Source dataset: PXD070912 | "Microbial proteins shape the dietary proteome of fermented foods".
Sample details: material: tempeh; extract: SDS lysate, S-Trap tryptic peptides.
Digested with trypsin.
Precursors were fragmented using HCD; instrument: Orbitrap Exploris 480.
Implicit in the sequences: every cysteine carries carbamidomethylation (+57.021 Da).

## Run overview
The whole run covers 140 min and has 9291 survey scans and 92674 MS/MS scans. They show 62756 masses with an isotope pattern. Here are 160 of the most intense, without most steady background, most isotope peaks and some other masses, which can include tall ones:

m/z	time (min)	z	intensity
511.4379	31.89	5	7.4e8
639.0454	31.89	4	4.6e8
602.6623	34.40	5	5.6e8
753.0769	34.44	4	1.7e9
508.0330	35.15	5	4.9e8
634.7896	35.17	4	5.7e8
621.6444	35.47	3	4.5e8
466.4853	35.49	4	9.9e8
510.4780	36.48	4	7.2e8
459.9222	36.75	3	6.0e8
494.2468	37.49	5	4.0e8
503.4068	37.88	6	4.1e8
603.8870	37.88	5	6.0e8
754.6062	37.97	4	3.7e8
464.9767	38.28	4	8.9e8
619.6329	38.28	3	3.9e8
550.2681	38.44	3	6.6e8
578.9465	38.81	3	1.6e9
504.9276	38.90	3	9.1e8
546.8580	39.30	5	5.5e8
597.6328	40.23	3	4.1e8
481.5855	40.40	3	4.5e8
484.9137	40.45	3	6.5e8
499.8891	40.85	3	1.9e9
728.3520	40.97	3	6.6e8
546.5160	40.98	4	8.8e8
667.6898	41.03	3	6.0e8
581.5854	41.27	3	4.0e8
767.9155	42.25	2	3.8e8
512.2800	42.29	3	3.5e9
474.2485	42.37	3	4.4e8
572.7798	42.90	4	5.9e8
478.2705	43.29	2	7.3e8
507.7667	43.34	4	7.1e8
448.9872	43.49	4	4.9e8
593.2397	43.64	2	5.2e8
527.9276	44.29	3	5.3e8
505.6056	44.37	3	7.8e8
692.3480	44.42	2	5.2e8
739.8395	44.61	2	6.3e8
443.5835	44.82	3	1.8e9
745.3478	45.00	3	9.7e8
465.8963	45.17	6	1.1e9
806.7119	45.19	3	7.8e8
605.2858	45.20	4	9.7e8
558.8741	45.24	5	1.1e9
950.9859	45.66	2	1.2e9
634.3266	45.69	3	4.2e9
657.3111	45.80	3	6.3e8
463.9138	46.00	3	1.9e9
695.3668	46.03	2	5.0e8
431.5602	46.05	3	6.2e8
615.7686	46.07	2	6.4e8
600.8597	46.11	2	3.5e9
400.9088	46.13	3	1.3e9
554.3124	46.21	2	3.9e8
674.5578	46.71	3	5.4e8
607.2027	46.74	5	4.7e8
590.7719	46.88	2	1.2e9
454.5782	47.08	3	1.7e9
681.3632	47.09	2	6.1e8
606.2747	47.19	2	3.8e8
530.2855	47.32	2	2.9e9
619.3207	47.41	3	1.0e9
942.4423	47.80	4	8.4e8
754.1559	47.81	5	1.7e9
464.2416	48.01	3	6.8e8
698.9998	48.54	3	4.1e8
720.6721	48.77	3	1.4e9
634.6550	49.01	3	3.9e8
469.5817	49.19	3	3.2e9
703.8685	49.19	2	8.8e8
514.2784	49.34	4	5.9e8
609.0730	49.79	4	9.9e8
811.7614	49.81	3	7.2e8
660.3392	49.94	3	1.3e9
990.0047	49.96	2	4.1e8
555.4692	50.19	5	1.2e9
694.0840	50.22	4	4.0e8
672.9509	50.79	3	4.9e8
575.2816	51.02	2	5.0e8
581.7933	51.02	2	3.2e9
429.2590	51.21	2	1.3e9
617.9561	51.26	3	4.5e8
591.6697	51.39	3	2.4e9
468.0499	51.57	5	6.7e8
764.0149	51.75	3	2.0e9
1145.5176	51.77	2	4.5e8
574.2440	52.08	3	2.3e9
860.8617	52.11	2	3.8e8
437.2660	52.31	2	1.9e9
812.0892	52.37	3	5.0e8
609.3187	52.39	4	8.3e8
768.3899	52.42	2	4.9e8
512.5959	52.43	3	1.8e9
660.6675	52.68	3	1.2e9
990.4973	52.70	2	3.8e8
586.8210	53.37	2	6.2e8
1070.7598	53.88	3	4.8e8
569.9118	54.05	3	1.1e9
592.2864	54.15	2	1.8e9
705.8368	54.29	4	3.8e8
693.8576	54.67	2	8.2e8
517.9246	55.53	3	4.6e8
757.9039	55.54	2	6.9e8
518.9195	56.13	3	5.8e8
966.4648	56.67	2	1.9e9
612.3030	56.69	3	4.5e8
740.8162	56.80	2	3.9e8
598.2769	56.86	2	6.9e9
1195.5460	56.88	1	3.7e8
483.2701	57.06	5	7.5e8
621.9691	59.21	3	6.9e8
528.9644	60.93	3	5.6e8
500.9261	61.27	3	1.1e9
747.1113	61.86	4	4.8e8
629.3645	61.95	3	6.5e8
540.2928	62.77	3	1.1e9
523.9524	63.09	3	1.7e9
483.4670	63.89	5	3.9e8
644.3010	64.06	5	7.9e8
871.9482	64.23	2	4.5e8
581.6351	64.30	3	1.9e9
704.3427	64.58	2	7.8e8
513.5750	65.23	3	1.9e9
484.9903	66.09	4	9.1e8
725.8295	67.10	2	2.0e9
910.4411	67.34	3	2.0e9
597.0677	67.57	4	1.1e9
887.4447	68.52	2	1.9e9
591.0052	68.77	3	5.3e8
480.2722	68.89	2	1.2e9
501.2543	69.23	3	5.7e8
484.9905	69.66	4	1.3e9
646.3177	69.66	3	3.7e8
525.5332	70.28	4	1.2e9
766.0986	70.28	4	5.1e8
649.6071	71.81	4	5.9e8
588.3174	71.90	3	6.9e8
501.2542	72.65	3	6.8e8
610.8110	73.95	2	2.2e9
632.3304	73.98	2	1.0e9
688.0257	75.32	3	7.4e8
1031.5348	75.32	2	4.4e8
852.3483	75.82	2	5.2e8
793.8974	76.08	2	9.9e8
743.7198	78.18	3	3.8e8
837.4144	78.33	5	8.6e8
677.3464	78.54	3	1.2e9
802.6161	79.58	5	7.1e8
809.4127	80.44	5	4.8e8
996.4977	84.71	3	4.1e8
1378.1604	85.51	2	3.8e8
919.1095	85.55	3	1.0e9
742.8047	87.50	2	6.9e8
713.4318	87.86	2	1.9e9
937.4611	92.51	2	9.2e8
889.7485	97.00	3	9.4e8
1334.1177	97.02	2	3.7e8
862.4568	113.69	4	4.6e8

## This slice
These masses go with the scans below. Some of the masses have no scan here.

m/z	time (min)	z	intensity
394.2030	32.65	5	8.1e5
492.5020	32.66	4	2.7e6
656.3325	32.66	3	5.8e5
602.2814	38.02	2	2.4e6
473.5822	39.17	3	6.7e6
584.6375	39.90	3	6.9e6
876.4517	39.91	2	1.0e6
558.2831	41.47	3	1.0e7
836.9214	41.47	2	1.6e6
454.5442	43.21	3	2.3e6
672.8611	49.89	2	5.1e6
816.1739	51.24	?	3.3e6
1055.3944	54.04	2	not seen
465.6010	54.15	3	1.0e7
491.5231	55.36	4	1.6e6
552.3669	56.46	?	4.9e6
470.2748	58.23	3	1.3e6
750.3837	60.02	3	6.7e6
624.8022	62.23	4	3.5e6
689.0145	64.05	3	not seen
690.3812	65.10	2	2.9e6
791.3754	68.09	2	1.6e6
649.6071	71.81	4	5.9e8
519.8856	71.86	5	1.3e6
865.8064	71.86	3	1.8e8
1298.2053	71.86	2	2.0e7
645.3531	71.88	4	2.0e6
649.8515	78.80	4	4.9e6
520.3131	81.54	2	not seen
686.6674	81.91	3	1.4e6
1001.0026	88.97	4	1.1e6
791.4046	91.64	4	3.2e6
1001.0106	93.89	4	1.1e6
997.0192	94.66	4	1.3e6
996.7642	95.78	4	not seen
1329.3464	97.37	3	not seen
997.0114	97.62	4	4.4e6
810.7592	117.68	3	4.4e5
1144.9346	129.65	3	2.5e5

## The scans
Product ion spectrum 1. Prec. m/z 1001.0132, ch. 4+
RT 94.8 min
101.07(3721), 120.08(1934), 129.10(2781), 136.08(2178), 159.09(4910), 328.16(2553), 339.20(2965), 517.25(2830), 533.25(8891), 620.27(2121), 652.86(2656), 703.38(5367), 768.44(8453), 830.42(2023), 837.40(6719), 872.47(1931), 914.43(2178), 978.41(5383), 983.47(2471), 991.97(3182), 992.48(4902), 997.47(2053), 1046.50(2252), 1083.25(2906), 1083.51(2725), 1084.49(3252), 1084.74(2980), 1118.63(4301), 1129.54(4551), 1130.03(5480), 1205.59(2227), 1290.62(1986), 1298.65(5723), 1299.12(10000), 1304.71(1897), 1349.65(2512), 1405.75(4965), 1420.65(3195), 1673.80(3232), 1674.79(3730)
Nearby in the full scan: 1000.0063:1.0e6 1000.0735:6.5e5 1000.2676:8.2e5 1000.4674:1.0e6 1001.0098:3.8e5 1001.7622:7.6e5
Fragment matches:
mz,ion
533.25,y4+
978.41,y8+
1129.54,y20++
768.44,b8+
1118.63,b12+
1304.71,b13+ +W
652.86,b13++
1405.75,b14+ +T
703.38,b14++
872.47,b17++ +PIQ
339.20,PIQ internal
101.07,immonium Q
159.09,immonium W
Possible identities:
  GIRVN[+0.9840]GVAPGPVWTPIQPASKPAEMIQNLGCEVPM[+15.9949]NR, possible, 50%

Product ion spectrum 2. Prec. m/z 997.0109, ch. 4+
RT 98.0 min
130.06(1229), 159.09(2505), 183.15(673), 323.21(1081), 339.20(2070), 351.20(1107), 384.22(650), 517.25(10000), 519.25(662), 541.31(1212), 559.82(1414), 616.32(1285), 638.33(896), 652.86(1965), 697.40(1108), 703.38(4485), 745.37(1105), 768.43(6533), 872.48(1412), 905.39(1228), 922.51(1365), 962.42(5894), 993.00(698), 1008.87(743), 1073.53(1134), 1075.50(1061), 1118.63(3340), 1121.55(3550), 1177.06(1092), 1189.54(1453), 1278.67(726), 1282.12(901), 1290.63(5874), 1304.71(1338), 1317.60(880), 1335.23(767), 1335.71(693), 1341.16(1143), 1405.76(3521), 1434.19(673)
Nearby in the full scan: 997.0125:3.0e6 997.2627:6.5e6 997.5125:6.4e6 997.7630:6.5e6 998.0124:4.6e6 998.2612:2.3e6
Fragment matches:
mz,ion
517.25,y4+
616.32,y5+ +V
745.37,y6+ +E
905.39,y7+ +C
962.42,y8+ +G
1075.50,y9+ +L
1189.54,y10+ +N
1317.60,y11+ +Q
1121.55,y20++
1290.63,y23++ +PIQ
1341.16,y24++ +T
1434.19,y25++ +W
541.31,b5+
697.40,b7+ +GV
768.43,b8+ +A
922.51,b10+ +PG
1118.63,b12+ +PV
559.82,b12++
1304.71,b13+ +W
652.86,b13++
1405.76,b14+ +T
703.38,b14++
872.48,b17++ +PIQ
1177.06,y21-NH3++
1282.12,y23-NH3++
339.20,PIQ internal
351.20,PGPV internal
384.22,PASK internal
638.33,PGPVWT internal
159.09,immonium W
Possible identities:
  GIRVN[+0.9840]GVAPGPVWTPIQPASKPAEMIQNLGCEVPMNR, probable, 85%

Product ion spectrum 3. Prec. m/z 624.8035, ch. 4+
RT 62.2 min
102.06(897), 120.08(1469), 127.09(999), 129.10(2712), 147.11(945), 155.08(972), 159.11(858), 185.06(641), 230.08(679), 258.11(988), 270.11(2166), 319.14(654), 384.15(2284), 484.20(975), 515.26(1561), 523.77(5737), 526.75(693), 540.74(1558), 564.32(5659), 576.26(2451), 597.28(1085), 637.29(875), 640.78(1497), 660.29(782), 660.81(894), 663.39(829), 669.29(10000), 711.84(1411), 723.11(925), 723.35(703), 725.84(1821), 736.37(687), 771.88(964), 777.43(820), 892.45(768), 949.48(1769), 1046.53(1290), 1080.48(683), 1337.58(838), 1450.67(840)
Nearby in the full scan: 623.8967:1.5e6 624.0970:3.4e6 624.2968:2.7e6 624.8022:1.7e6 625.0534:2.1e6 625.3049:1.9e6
Fragment matches:
mz,ion
147.11,y1+ +K
564.32,y5+
663.39,y6+ +V
777.43,y7+ +N
892.45,y8+ +D
949.48,y9+ +G
1046.53,y10+ +P
523.77,y10++
129.10,y1-H2O+
515.26,y10-NH3++
159.11,a2+
270.11,PGD internal
319.14,GFN internal
384.15,PGDN internal
102.06,immonium E
120.08,immonium F
Possible identities:
  SVEMHHEALTEALPGDNVGFNVK selected as M+2, probable, 90%

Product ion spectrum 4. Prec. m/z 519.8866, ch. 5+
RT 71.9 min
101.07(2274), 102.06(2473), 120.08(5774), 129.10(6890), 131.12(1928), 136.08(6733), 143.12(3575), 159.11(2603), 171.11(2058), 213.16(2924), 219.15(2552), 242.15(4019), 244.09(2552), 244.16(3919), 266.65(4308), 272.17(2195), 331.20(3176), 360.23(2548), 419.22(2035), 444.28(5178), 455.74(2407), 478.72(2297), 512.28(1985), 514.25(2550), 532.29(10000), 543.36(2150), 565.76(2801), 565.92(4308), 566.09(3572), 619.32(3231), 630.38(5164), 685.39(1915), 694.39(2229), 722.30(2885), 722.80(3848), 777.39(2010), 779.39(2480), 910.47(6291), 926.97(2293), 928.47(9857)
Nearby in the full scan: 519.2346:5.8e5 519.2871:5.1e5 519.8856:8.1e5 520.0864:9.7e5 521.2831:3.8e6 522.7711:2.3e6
Fragment matches:
mz,ion
244.16,y2+ +PK
331.20,y3+ +S
444.28,y4+ +I
543.36,y5+ +V
272.17,y5++
630.38,y6+ +S
242.15,b2+ +LQ
926.97,b17++
129.10,y1-H2O+
101.07,immonium Q
102.06,immonium E
Possible identities:
  LQSPDDERKQIVTVEGGLSVISPK, probable, 90%

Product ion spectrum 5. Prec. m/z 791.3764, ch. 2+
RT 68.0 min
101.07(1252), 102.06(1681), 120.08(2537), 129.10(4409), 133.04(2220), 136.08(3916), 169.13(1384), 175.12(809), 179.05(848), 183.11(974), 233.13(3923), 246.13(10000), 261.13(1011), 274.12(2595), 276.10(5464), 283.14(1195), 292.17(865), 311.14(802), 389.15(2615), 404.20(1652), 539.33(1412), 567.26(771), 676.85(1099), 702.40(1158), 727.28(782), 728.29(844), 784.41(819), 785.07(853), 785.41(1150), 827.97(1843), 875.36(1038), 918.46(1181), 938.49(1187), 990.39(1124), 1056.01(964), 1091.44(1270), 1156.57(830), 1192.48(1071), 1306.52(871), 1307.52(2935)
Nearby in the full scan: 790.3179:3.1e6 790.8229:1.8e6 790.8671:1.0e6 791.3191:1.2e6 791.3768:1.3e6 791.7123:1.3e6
Fragment matches:
mz,ion
938.49,y10+
129.10,y1-H2O+
101.07,a1+
102.06,immonium E
120.08,immonium F
Possible identities:
  QQEEEGGSVLSGFSK, possible, 60%

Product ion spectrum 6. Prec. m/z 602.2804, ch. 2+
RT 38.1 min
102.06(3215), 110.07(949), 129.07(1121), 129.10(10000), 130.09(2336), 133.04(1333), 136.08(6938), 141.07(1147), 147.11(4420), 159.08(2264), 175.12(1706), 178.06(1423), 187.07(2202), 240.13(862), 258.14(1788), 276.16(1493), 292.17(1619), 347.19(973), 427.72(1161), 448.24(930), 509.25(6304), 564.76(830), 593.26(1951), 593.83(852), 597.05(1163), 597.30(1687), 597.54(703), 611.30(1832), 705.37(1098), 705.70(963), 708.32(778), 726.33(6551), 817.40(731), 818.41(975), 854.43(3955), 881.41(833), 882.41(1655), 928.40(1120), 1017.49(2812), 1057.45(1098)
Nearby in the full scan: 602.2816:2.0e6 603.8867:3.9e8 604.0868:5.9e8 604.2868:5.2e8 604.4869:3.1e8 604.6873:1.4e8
Fragment matches:
mz,ion
147.11,y1+ +K
276.16,y2+ +E
347.19,y3+ +A
448.24,y4+ +T
611.30,y5+ +Y
726.33,y6+ +D
854.43,y7+ +K
427.72,y7++
1017.49,y8+ +Y
509.25,y8++
187.07,b2+ +GE
593.26,b5+ +YKD
928.40,b8+ +YTA
1057.45,b9+ +E
129.10,y1-H2O+
130.09,y1-NH3+
258.14,y2-H2O+
708.32,y6-H2O+
564.76,y9-H2O++
159.08,a2+
292.17,YK internal
102.06,immonium E
136.08,immonium Y
Possible identities:
  GEYKDYTAEK, confident, 99%

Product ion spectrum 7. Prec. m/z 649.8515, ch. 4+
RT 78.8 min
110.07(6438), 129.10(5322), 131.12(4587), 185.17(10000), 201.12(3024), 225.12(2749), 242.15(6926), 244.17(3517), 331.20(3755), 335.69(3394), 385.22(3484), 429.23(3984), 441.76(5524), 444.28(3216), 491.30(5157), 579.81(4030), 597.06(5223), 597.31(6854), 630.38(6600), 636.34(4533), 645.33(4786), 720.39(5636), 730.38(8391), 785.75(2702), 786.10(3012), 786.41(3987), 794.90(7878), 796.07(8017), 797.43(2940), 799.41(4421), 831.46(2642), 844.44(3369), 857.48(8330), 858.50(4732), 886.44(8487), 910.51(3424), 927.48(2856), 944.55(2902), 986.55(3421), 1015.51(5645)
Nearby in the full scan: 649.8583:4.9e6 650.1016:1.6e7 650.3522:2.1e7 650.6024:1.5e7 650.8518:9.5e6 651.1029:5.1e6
Fragment matches:
mz,ion
244.17,y2+ +PK
331.20,y3+ +S
444.28,y4+ +I
630.38,y6+ +SV
986.55,y10+
785.75,y22+++
242.15,b2+ +LQ
927.48,b17++
129.10,y1-H2O+
225.12,b2-NH3+
Possible identities:
  LQSPDDERKQ[+0.9840]IVTVEGGLSVISPK, possible, 40%
  LQSPDDER[+0.9840]KQIVTVEGGLSVISPK, unlikely, 35%
  LQSPDDERKQIVTVEGGLSVISPK selected as M+1, unlikely, 5%

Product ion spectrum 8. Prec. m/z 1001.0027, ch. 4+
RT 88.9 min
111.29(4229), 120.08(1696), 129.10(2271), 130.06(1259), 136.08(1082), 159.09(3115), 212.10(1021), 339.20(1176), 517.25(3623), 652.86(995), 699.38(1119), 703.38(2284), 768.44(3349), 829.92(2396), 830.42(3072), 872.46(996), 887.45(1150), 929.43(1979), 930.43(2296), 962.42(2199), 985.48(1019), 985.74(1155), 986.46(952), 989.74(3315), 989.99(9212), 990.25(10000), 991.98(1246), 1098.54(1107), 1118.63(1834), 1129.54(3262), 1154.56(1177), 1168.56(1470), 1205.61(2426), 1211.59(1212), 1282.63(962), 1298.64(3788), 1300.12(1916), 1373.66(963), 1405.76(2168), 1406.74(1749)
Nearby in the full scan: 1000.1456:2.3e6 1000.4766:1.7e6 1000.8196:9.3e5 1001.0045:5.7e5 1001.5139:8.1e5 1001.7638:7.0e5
Fragment matches:
mz,ion
517.25,y4+
962.42,y8+
1129.54,y20++
1298.64,y23++ +PIQ
768.44,b8+
1118.63,b12+
652.86,b13++ +W
1405.76,b14+ +T
703.38,b14++
1406.74,b27++
929.43,y16-NH3++
339.20,PIQ internal
159.09,immonium W
Possible identities:
  GIRVN[+0.9840]GVAPGPVWTPIQPASKPAEM[+15.9949]IQNLGCEVPMNR, possible, 50%

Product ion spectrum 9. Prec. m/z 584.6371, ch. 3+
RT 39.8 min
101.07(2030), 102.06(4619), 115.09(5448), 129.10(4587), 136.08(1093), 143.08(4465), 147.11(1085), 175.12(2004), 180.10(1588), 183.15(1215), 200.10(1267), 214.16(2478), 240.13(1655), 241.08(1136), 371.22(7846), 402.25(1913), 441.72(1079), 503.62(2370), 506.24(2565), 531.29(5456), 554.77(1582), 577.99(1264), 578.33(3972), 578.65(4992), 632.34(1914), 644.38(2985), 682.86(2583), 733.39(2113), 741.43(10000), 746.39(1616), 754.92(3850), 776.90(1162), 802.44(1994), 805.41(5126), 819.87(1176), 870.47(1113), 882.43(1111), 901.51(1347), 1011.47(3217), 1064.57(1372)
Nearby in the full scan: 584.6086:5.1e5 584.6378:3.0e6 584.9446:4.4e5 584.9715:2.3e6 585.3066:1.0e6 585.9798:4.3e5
Fragment matches:
mz,ion
147.11,y1+ +K
802.44,y8+
901.51,y9+ +V
1064.57,y10+ +Y
632.34,y12++ +AQ
682.86,y13++ +T
733.39,y14++ +T
776.90,y15++ +S
805.41,y16++ +G
143.08,b2+ +AA
200.10,b3+ +G
129.10,y1-H2O+
115.09,a2+
101.07,immonium Q
102.06,immonium E
136.08,immonium Y
Possible identities:
  AAGSTTAQYVGEKAAQAK, confident, 99%

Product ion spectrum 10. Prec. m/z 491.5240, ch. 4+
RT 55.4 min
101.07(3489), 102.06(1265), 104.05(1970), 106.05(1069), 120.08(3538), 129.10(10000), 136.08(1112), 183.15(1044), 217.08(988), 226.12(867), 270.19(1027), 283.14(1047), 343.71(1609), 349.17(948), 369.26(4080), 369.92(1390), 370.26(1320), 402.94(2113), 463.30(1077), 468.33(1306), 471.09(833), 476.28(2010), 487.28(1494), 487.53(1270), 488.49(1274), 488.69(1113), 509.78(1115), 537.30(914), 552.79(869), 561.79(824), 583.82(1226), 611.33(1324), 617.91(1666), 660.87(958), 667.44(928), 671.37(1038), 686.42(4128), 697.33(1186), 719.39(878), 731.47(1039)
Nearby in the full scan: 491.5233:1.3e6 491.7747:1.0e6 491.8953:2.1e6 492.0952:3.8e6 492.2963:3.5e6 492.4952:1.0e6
Fragment matches:
mz,ion
476.28,y4+
686.42,y6+ +PL
343.71,y6++
509.78,b9++
129.10,y1-H2O+
101.07,immonium Q
102.06,immonium E
104.05,immonium M
120.08,immonium F
Possible identities:
  KVDIKEFASMQPLSNKK, possible, 60%

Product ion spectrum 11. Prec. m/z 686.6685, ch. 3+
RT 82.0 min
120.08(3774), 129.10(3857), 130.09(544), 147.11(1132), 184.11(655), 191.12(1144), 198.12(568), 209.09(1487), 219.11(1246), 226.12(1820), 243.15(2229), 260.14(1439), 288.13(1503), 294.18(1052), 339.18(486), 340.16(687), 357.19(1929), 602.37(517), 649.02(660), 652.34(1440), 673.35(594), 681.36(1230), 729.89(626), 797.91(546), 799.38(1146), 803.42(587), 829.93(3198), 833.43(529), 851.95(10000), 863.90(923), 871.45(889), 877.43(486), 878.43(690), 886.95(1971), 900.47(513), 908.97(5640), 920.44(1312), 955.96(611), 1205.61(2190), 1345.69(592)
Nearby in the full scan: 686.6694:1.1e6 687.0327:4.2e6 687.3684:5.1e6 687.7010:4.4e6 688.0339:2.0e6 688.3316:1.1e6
Fragment matches: nothing assigned
Possible identities: not identified

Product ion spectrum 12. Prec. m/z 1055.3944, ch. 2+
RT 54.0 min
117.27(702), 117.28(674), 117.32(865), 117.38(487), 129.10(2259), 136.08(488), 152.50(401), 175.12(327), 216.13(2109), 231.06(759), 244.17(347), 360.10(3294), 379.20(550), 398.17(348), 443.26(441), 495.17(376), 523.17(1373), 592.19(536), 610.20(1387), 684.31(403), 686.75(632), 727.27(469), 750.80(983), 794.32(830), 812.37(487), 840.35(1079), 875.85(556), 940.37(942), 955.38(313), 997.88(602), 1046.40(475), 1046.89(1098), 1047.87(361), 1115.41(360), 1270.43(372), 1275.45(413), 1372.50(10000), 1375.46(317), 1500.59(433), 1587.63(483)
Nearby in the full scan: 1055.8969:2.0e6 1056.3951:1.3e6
Fragment matches:
mz,ion
175.12,y1+ +R
727.27,y5+
840.35,y6+ +L
955.38,y7+ +D
1115.41,y8+ +C
1275.45,y9+ +C
1372.50,y10+ +P
686.75,y10++
1500.59,y11+ +K
750.80,y11++
1587.63,y12+ +S
794.32,y12++
875.85,y13++ +Y
940.37,y14++ +E
997.88,y15++ +D
231.06,b2+ +DD
360.10,b3+ +E
523.17,b4+ +Y
610.20,b5+ +S
1270.43,b10+
592.19,b5-H2O+
495.17,a4+
1046.40,precursor-H2O++
1046.89,precursor-NH3++
216.13,SK internal
379.20,YSK internal
136.08,immonium Y
Possible identities:
  DDEYSKPCCDLCMCTR, confident, 99%

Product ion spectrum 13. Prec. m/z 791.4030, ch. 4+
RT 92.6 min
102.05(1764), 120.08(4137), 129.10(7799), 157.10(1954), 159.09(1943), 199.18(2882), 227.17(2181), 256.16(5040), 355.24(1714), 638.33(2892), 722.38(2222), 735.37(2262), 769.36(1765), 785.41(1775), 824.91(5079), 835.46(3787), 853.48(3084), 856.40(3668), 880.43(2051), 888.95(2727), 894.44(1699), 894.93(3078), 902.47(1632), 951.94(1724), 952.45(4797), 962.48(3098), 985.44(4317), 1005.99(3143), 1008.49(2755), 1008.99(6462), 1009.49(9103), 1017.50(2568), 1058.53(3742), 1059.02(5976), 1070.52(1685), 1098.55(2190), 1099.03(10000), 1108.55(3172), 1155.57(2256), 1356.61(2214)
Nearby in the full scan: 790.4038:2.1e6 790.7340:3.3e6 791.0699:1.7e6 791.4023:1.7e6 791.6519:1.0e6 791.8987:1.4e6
Fragment matches:
mz,ion
735.37,y7+
824.91,y16++
888.95,y17++ +Q
962.48,y18++ +F
1005.99,y19++ +S
1070.52,y20++ +E
1099.03,y21++ +G
1155.57,y22++ +I
853.48,b8+
129.10,y1-H2O+
880.43,y17-NH3++
722.38,b7-H2O+
835.46,b8-H2O+
102.05,a1+
120.08,immonium F
Possible identities:
  EQKPLGSIIGESFQGVQEKGSEVMASIGEK, probable, 90%

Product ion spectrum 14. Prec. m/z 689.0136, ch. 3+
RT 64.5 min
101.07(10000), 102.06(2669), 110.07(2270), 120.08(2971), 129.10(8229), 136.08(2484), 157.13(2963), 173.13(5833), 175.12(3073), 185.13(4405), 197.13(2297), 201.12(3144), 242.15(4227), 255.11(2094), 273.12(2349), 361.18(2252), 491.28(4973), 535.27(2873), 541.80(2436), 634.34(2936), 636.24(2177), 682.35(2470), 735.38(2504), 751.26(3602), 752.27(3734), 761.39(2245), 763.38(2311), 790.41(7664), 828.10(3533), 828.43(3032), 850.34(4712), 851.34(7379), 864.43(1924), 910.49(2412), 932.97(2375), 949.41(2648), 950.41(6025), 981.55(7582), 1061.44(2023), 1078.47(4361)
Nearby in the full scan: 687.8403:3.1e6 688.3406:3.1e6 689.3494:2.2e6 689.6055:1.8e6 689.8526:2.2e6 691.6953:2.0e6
Fragment matches:
mz,ion
175.12,y1+ +R
535.27,y4+ +ICS
634.34,y5+ +V
763.38,y6+ +E
864.43,y7+ +T
932.97,y17++
201.12,b2+ +SL
173.13,a2+
102.06,immonium E
Possible identities:
  SLTADNKTLEGATEVICSR, probable, 90%

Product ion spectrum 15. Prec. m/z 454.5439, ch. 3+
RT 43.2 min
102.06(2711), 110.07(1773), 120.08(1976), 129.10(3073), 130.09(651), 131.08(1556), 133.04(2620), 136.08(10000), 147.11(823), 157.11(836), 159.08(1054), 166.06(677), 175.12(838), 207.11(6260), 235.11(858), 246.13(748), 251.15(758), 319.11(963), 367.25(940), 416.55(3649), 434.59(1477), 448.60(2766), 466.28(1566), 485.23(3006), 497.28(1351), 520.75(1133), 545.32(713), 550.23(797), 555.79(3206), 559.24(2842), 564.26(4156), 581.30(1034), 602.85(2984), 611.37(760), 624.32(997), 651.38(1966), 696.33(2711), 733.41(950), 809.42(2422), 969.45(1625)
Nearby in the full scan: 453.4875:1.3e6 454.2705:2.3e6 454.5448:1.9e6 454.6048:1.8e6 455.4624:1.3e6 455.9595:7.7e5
Fragment matches:
mz,ion
147.11,y1+ +K
466.28,y3+ +YR
581.30,y4+ +D
696.33,y5+ +D
809.42,y6+ +L
969.45,y7+ +C
485.23,y7++
520.75,y8++ +A
564.26,y9++ +S
235.11,b2+ +AY
129.10,y1-H2O+
130.09,y1-NH3+
207.11,a2+
131.08,SA-CO internal
159.08,SA internal
319.11,SAC internal
133.04,immonium C(cam)
136.08,immonium Y
Possible identities:
  AYSACLDDYRK, confident, 99%

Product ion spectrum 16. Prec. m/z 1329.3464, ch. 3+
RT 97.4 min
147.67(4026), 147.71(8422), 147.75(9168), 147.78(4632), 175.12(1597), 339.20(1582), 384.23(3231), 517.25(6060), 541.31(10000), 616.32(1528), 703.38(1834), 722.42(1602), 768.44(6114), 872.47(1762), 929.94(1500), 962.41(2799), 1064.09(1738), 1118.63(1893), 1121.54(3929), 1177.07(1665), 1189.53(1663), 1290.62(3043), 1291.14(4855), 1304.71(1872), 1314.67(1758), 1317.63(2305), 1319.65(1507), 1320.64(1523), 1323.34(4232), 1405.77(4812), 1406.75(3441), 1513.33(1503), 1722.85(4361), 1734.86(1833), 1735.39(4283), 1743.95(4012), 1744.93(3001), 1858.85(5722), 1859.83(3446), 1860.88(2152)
Fragment matches:
mz,ion
175.12,y1+ +R
517.25,y4+ +PMN
616.32,y5+ +V
962.41,y8+ +GCE
1189.53,y10+ +NL
1317.63,y11+ +Q
1858.85,y16+
929.94,y16++
1121.54,y20++
1290.62,y23++ +PIQ
1722.85,y32++
541.31,b5+
768.44,b8+ +GVA
1118.63,b12+
1304.71,b13+ +W
1405.77,b14+ +T
703.38,b14++
1743.95,b17+ +PIQ
872.47,b17++
1064.09,b21++
1734.86,b33++
1177.07,y21-NH3++
1323.34,precursor-NH3+++
339.20,PIQ internal
384.23,PASK internal
Possible identities:
  GIRVN[+0.9840]GVAPGPVWTPIQPASKPAEMIQNLGCEVPMNR selected as M+1, probable, 85%

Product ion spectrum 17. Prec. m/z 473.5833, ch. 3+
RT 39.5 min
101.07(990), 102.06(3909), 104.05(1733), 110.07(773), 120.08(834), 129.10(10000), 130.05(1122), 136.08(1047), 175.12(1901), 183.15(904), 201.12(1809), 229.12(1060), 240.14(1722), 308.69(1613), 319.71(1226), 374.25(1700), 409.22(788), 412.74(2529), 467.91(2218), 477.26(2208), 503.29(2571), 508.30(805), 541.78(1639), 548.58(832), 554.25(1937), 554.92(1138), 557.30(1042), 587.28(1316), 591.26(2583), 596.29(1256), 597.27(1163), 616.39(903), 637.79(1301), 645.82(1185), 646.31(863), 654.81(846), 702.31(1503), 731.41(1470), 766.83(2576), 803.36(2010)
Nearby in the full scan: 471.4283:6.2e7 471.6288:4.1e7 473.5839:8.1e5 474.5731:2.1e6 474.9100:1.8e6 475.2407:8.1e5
Fragment matches:
mz,ion
175.12,y1+ +R
374.25,y3+ +AK
503.29,y4+ +E
308.69,y5++ +L
731.41,y6+ +D
596.29,y10++
645.82,y11++ +V
557.30,b5+
803.36,b7+ +MD
587.28,y10-H2O++
467.91,precursor-NH3+++
102.06,immonium E
104.05,immonium M
Possible identities:
  KVEAEMDLEAKR, confident, 99%

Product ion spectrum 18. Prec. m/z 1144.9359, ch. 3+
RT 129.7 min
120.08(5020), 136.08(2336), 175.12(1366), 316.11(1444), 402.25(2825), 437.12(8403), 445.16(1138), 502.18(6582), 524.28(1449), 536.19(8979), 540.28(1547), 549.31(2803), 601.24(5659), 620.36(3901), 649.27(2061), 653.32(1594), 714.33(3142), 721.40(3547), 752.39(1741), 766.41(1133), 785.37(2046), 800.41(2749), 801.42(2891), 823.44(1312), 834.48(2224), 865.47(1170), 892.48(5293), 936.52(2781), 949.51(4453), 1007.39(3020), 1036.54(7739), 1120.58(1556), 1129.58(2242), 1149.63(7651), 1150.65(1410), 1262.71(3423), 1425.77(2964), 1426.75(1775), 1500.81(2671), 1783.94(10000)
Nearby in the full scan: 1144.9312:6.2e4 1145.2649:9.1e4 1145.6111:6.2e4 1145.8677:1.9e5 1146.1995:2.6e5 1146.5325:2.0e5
Fragment matches:
mz,ion
175.12,y1+ +R
1500.81,y13+
1783.94,y16+ +PGE
892.48,y16++
316.11,b3+ +[+42.0106]-SGE
445.16,b4+ +E
502.18,b5+ +G
601.24,b6+ +V
714.33,b7+ +I
785.37,b8+ +A
Possible identities:
  [+42.0106]-SGEEGVIAVEPAAAAAAIPGEPMDIMTALQLVLR, probable, 90%

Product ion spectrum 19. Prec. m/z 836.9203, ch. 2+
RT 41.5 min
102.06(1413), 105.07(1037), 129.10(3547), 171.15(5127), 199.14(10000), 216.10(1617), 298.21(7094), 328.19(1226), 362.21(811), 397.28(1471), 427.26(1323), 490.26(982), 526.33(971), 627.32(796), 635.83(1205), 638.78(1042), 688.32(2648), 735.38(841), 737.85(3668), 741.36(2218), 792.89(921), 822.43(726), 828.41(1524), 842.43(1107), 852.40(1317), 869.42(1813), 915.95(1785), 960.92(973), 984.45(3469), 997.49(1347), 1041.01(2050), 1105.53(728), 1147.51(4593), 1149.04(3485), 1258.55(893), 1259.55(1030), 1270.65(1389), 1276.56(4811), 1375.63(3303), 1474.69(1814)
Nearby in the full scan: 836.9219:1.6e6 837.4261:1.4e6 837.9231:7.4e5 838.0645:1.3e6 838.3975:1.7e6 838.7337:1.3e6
Fragment matches:
mz,ion
362.21,y3+ +NTK
490.26,y4+ +Q
627.32,y5+ +H
741.36,y7+ +GG
869.42,y8+ +Q
984.45,y9+ +D
1147.51,y10+ +Y
1276.56,y11+ +E
638.78,y11++
1375.63,y12+ +V
688.32,y12++
1474.69,y13+ +V
737.85,y13++
199.14,b2+ +VV
298.21,b3+ +V
397.28,b4+ +V
526.33,b5+ +E
129.10,y1-H2O+
852.40,y8-NH3+
1258.55,y11-H2O+
171.15,a2+
828.41,precursor-NH3++
216.10,NT internal
328.19,VVE internal
427.26,VVVE internal
102.06,immonium E
1259.55,y11-H2O+ isotope
Possible identities:
  VVVVEYDQGGHQNTK, confident, 99%

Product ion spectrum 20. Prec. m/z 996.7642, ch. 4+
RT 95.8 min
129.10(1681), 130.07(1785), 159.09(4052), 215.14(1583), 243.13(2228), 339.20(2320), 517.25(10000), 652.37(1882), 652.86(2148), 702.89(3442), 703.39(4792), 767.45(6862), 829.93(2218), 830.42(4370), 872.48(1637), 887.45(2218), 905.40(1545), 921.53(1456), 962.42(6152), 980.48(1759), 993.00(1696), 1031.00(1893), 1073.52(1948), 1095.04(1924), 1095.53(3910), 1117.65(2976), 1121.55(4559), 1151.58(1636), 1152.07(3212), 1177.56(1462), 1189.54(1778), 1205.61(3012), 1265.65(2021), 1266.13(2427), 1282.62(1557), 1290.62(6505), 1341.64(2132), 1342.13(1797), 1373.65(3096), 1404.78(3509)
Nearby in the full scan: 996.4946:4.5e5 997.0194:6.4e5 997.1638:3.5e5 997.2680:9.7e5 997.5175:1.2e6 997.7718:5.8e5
Against scan 2, this peptide measures about 0.99 Da lighter. Shared peaks include scan 2's y4+, y7+, y8+, y10+ and y20++. Shifted by that mass, divided by the ion's charge: scan 2's b8+ to 767.45, b10+ to 921.53, b12+ to 1117.65, b13++ to 652.37, b14+ to 1404.78.
Fragment matches:
mz,ion
517.25,y4+
905.40,y7+ +CEV
962.42,y8+ +G
1189.54,y10+ +NL
1121.55,y20++
767.45,b8+
921.53,b10+ +PG
1117.65,b12+ +PV
652.37,b13++ +W
1404.78,b14+ +T
702.89,b14++
339.20,PIQ internal
159.09,immonium W
652.86,b13++ isotope
703.39,b14++ isotope
Possible identities:
  GIRVNGVAPGPVWTPIQPASKPAEMIQNLGCEVPMNR, probable, 90%

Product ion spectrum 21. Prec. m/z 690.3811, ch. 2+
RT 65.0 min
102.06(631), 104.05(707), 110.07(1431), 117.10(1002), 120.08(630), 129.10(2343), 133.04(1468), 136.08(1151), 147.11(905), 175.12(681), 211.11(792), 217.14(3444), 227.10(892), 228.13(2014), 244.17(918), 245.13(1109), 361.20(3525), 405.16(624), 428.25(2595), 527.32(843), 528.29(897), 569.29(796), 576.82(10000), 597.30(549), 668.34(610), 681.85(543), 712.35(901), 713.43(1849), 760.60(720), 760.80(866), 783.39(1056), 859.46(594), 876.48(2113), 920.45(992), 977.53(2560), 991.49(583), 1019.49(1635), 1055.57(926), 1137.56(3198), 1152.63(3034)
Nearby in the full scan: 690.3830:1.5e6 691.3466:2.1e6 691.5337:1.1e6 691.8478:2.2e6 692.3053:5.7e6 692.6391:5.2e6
Fragment matches:
mz,ion
147.11,y1+ +K
859.46,y8+
1055.57,y10+ +PV
528.29,y10++
1152.63,y11+ +P
576.82,y11++
228.13,b2+ +VQ
129.10,y1-H2O+
211.11,b2-NH3+
Possible identities:
  VQPPVADVDQLAK, probable, 90%

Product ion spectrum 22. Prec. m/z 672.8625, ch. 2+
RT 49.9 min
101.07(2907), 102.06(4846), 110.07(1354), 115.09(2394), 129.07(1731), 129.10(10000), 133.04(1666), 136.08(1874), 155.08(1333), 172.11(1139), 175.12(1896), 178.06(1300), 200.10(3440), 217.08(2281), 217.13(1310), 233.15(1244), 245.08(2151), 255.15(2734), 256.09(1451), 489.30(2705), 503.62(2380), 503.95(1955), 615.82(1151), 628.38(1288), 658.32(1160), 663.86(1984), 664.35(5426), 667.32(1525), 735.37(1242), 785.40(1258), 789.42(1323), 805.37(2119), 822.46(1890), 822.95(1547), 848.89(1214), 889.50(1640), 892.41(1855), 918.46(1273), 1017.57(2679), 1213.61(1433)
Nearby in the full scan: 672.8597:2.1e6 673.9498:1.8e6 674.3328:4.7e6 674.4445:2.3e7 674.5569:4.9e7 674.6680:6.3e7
Fragment matches:
mz,ion
233.15,y2+ +TL
489.30,y4+ +KQ
889.50,y8+
1017.57,y10+ +GA
129.07,b2+ +GA
200.10,b3+ +A
1213.61,b13+
101.07,a2+
172.11,a3+
663.86,precursor-H2O++
664.35,precursor-NH3++
102.06,immonium E
Possible identities:
  GAAQGATEAVKQTL, confident, 99%

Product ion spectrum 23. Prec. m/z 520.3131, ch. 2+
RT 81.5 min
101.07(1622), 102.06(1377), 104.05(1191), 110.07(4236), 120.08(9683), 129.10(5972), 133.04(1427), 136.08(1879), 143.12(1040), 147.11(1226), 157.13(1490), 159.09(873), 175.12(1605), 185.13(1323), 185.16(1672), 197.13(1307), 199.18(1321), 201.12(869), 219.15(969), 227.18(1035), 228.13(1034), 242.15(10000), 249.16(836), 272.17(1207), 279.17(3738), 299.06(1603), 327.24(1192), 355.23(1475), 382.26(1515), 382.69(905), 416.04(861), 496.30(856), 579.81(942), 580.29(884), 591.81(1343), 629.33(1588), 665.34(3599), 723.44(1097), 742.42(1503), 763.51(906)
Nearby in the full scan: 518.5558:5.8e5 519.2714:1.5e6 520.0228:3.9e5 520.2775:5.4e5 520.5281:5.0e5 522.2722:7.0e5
Fragment matches:
mz,ion
175.12,y1+ +R
272.17,y2+ +P
629.33,y5+ +DLE
742.42,y6+ +I
185.13,b2+ +AL
157.13,a2+
102.06,immonium E
Possible identities:
  ALLIDLEPR, likely, 80%

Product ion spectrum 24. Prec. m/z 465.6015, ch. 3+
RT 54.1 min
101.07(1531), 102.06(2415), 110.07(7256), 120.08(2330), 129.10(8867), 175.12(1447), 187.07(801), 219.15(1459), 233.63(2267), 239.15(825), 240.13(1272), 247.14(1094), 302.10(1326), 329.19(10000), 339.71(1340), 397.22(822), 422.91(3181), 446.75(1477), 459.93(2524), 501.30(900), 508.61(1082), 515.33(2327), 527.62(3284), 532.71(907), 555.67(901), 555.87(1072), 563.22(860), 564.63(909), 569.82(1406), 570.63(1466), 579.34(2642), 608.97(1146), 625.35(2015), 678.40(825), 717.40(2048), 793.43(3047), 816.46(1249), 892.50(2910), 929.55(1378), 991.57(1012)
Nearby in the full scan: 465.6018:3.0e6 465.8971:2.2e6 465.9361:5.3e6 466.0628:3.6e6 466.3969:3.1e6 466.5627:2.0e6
Fragment matches:
mz,ion
175.12,y1+ +R
329.19,y3+ +PG
233.63,y4++ +H
579.34,y5+ +L
678.40,y6+ +V
339.71,y6++
793.43,y7+ +D
397.22,y7++
892.50,y8+ +V
446.75,y8++
991.57,y9+ +V
569.82,y10++ +F
717.40,b6+
816.46,b7+ +V
929.55,b8+ +L
239.15,b2-H2O+
240.13,b2-NH3+
120.08,b2-H2O++
459.93,precursor-NH3+++
219.15,FV-CO internal
247.14,FV internal
101.07,immonium Q
110.07,immonium H
Possible identities:
  KQFVVDVLHPGR, confident, 99%

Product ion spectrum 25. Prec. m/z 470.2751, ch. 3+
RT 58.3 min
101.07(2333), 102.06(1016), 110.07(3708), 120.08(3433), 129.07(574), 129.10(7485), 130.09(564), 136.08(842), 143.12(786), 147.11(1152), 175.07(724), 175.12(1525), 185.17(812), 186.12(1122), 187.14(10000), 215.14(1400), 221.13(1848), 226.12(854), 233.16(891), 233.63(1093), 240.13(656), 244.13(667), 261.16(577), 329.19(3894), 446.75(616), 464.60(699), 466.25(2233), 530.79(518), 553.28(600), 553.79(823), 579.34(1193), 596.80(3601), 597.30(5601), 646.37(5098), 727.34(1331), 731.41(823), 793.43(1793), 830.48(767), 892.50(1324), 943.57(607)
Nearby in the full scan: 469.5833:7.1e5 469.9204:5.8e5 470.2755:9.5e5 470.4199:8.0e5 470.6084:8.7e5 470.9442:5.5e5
Fragment matches: nothing assigned
Possible identities: no peptide assigned

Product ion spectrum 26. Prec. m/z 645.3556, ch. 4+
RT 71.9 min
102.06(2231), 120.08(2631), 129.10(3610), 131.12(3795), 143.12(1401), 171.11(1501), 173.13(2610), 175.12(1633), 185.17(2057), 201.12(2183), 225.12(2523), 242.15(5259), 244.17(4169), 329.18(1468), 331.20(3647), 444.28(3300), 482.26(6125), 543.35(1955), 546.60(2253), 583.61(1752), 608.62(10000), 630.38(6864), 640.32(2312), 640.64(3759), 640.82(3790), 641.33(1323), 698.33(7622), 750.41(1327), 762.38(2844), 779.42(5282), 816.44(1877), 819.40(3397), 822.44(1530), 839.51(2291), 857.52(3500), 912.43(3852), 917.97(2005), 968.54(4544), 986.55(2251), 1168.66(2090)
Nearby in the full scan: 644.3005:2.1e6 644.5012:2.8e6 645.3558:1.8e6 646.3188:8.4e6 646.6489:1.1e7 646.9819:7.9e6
Fragment matches:
mz,ion
244.17,y2+ +PK
331.20,y3+ +S
444.28,y4+ +I
543.35,y5+ +V
630.38,y6+ +S
857.52,y9+ +GGL
986.55,y10+ +E
822.44,y23+++
242.15,b2+ +LQ
329.18,b3+ +S
129.10,y1-H2O+
839.51,y9-H2O+
968.54,y10-H2O+
1168.66,y12-H2O+
225.12,b2-NH3+
102.06,immonium E
Possible identities:
  LQSPDDERKQ[-17.0265]IVTVEGGLSVISPK, unlikely, 30%

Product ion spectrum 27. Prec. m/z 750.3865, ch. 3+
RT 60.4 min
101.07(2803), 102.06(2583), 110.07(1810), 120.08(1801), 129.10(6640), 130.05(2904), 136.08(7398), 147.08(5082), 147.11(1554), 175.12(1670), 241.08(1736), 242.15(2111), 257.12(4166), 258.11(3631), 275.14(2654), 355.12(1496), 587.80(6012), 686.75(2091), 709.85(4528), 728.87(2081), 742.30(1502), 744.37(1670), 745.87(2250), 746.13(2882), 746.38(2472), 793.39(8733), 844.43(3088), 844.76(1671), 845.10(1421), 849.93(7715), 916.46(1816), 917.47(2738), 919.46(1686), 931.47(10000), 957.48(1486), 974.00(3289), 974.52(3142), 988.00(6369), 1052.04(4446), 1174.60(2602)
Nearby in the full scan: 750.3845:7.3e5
Fragment matches: nothing assigned
Possible identities: unassigned

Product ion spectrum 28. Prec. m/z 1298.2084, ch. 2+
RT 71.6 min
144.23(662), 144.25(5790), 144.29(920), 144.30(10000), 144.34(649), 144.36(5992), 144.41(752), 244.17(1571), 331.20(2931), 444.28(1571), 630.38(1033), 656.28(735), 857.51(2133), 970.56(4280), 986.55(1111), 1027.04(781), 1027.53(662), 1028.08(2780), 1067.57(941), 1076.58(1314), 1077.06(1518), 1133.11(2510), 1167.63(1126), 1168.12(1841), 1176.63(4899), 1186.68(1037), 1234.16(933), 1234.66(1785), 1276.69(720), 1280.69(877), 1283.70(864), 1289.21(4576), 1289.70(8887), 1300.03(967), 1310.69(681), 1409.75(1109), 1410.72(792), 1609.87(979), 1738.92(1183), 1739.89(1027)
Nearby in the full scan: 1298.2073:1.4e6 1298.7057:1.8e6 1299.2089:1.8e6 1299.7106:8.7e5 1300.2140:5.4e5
Same neutral mass as scan 4, at another charge and at about the same time. The peaks in common include that scan's y2+, y3+, y4+ and y6+.
Fragment matches:
mz,ion
244.17,y2+ +PK
331.20,y3+ +S
444.28,y4+ +I
630.38,y6+ +SV
857.51,y9+ +GGL
986.55,y10+ +E
1186.68,y12+ +TV
970.56,y18++
1028.08,y19++ +D
656.28,b6+
1310.69,b11+
1409.75,b12+ +V
1609.87,b14+ +TV
1738.92,b15+ +E
1027.04,b19++
1076.58,b20++ +V
1133.11,b21++ +I
1176.63,b22++ +S
1077.06,y20-NH3++
1067.57,b20-H2O++
1167.63,b22-H2O++
1168.12,b22-NH3++
1289.21,precursor-H2O++
1289.70,precursor-NH3++
Possible identities:
  LQSPDDERKQIVTVEGGLSVISPK, probable, 90%

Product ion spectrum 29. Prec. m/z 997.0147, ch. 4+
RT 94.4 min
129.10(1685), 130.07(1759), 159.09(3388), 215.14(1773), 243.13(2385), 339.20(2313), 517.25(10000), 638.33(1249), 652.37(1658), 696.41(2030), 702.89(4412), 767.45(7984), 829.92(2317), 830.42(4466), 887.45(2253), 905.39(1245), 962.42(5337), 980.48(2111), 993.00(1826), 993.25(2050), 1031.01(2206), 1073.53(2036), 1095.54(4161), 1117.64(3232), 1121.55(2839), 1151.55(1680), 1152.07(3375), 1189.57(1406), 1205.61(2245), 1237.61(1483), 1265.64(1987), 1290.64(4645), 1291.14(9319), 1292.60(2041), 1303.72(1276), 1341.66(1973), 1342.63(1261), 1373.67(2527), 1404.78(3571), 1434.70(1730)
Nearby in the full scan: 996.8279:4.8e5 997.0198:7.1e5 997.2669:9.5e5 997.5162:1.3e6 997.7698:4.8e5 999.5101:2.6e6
Fragment matches:
mz,ion
517.25,y4+
905.39,y7+ +CEV
962.42,y8+ +G
1121.55,y20++
1290.64,y23++ +PIQ
696.41,b7+
767.45,b8+ +A
1117.64,b12+
1303.72,b13+ +W
652.37,b13++
1404.78,b14+ +T
702.89,b14++
339.20,PIQ internal
159.09,immonium W
1291.14,y23++ isotope
Possible identities:
  GIRVNGVAPGPVWTPIQPASKPAEMIQNLGCEVPMNR selected as M+1, unlikely, 35%
  GIRVNGVAPGPVWTPIQ[+0.9840]PASKPAEMIQNLGCEVPMNR, unlikely, 30%
  GIRVNGVAPGPVWTPIQPASKPAEMIQN[+0.9840]LGCEVPMNR, unlikely, 10%
  GIRVNGVAPGPVWTPIQPASKPAEMIQ[+0.9840]NLGCEVPMNR, unlikely, 5%

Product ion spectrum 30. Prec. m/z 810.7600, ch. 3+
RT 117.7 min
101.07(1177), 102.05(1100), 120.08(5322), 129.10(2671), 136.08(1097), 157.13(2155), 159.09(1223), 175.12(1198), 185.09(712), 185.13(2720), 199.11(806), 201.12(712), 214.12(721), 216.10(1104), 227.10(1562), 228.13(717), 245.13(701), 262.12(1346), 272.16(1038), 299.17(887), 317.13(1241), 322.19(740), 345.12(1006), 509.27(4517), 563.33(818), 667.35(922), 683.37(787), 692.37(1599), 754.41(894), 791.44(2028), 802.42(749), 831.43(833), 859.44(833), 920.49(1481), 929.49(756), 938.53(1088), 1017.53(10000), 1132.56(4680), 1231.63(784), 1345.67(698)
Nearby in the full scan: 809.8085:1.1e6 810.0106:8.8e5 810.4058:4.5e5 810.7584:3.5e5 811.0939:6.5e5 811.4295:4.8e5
Fragment matches:
mz,ion
175.12,y1+ +R
322.19,y2+ +F
563.33,y4+ +QL
692.37,y5+ +E
791.44,y6+ +V
1017.53,y8+ +PE
509.27,y8++
1132.56,y9+ +D
1231.63,y10+ +V
1345.67,y11+ +N
185.13,b2+ +AL
272.16,b3+ +S
938.53,b10+
157.13,a2+
185.09,SP internal
199.11,PE-CO internal
201.12,LS internal
214.12,NV internal
227.10,PE internal
262.12,FN internal
101.07,immonium Q
102.05,immonium E
120.08,immonium F
Possible identities:
  ALSPSVLQAAFNVDPEVEQLFR, confident, 98%

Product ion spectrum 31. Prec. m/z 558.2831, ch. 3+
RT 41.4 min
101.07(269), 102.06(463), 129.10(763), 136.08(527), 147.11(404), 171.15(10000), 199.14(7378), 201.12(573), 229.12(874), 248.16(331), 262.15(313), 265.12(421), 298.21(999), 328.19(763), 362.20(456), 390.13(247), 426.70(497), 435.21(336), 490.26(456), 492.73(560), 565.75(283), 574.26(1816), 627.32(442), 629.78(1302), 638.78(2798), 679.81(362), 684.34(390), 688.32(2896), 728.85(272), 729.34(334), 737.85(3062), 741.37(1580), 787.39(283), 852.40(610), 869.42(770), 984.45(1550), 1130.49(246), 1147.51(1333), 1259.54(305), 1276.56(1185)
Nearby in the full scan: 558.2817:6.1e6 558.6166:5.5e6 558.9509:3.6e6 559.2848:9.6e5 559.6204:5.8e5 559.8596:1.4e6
Same neutral mass as scan 19, in a different charge state and at about the same time. The peaks in common include scan 19's y7+, y8+, y9+, y10+, y11+, y11++, y12++ and y13++.
Fragment matches:
mz,ion
147.11,y1+ +K
248.16,y2+ +T
362.20,y3+ +N
490.26,y4+ +Q
627.32,y5+ +H
684.34,y6+ +G
741.37,y7+ +G
869.42,y8+ +Q
435.21,y8++
984.45,y9+ +D
492.73,y9++
1147.51,y10+ +Y
574.26,y10++
1276.56,y11+ +E
638.78,y11++
688.32,y12++ +V
737.85,y13++ +V
787.39,y14++ +V
199.14,b2+ +VV
298.21,b3+ +V
129.10,y1-H2O+
852.40,y8-NH3+
426.70,y8-NH3++
1130.49,y10-NH3+
565.75,y10-NH3++
1259.54,y11-NH3+
629.78,y11-H2O++
679.81,y12-NH3++
728.85,y13-H2O++
729.34,y13-NH3++
171.15,a2+
201.12,VE-CO internal
229.12,VE internal
328.19,VVE internal
101.07,immonium Q
102.06,immonium E
136.08,immonium Y
Possible identities:
  VVVVEYDQGGHQNTK, confident, 99%

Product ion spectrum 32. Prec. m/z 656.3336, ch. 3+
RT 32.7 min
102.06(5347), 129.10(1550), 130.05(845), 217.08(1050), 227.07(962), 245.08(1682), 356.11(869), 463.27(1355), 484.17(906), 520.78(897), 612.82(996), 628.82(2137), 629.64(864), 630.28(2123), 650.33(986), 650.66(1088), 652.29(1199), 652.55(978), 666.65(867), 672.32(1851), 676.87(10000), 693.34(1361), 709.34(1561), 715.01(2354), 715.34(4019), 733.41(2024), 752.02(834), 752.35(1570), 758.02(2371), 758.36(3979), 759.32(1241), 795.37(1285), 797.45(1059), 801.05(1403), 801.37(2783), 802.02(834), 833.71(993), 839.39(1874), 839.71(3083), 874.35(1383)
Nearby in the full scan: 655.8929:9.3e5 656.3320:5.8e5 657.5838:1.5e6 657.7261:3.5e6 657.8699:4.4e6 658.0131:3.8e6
Fragment matches:
mz,ion
676.87,y12++
733.41,y13++ +I
797.45,y14++ +Q
245.08,b2+ +ED
129.10,y1-H2O+
227.07,b2-H2O+
356.11,b3-H2O+
484.17,b4-H2O+
102.06,a1+
217.08,a2+
650.33,precursor-H2O+++
650.66,precursor-NH3+++
Possible identities:
  EDEQIPSHPPRRPSHGK, probable, 90%

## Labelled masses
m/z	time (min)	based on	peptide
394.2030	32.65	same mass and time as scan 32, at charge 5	EDEQIPSHPPRRPSHGK
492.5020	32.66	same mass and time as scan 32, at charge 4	EDEQIPSHPPRRPSHGK
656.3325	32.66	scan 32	EDEQIPSHPPRRPSHGK
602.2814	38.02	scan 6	GEYKDYTAEK
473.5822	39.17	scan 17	KVEAEMDLEAKR
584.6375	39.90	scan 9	AAGSTTAQYVGEKAAQAK
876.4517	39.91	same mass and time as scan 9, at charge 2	AAGSTTAQYVGEKAAQAK
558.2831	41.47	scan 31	VVVVEYDQGGHQNTK
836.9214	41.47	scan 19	VVVVEYDQGGHQNTK
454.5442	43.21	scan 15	AYSACLDDYRK
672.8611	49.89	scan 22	GAAQGATEAVKQTL
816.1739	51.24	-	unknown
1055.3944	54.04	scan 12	DDEYSKPCCDLCMCTR
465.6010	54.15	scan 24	KQFVVDVLHPGR
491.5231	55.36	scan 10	KVDIKEFASMQPLSNKK (uncertain)
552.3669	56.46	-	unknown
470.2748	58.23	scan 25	unknown
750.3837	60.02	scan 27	unknown
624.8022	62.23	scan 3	SVEMHHEALTEALPGDNVGFNVK selected as M+2
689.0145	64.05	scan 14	SLTADNKTLEGATEVICSR
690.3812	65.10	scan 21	VQPPVADVDQLAK
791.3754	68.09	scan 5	QQEEEGGSVLSGFSK (uncertain)
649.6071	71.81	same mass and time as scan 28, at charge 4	LQSPDDERKQIVTVEGGLSVISPK
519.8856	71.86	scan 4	LQSPDDERKQIVTVEGGLSVISPK
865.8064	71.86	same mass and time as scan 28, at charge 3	LQSPDDERKQIVTVEGGLSVISPK
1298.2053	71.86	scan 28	LQSPDDERKQIVTVEGGLSVISPK
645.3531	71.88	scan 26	LQSPDDERKQ[-17.0265]IVTVEGGLSVISPK (only a guess)
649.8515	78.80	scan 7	LQSPDDERKQ[+0.9840]IVTVEGGLSVISPK (only a guess)
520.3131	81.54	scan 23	ALLIDLEPR (uncertain)
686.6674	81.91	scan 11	unknown
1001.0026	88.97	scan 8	GIRVN[+0.9840]GVAPGPVWTPIQPASKPAEM[+15.9949]IQNLGCEVPMNR (only a guess)
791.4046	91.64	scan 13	EQKPLGSIIGESFQGVQEKGSEVMASIGEK
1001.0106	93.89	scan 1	GIRVN[+0.9840]GVAPGPVWTPIQPASKPAEMIQNLGCEVPM[+15.9949]NR (only a guess)
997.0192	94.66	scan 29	GIRVNGVAPGPVWTPIQPASKPAEMIQNLGCEVPMNR selected as M+1 (modification uncertain)
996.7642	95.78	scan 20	GIRVNGVAPGPVWTPIQPASKPAEMIQNLGCEVPMNR
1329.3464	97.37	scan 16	GIRVN[+0.9840]GVAPGPVWTPIQPASKPAEMIQNLGCEVPMNR selected as M+1
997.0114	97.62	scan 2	GIRVN[+0.9840]GVAPGPVWTPIQPASKPAEMIQNLGCEVPMNR
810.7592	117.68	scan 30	ALSPSVLQAAFNVDPEVEQLFR
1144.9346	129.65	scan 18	[+42.0106]-SGEEGVIAVEPAAAAAAIPGEPMDIMTALQLVLR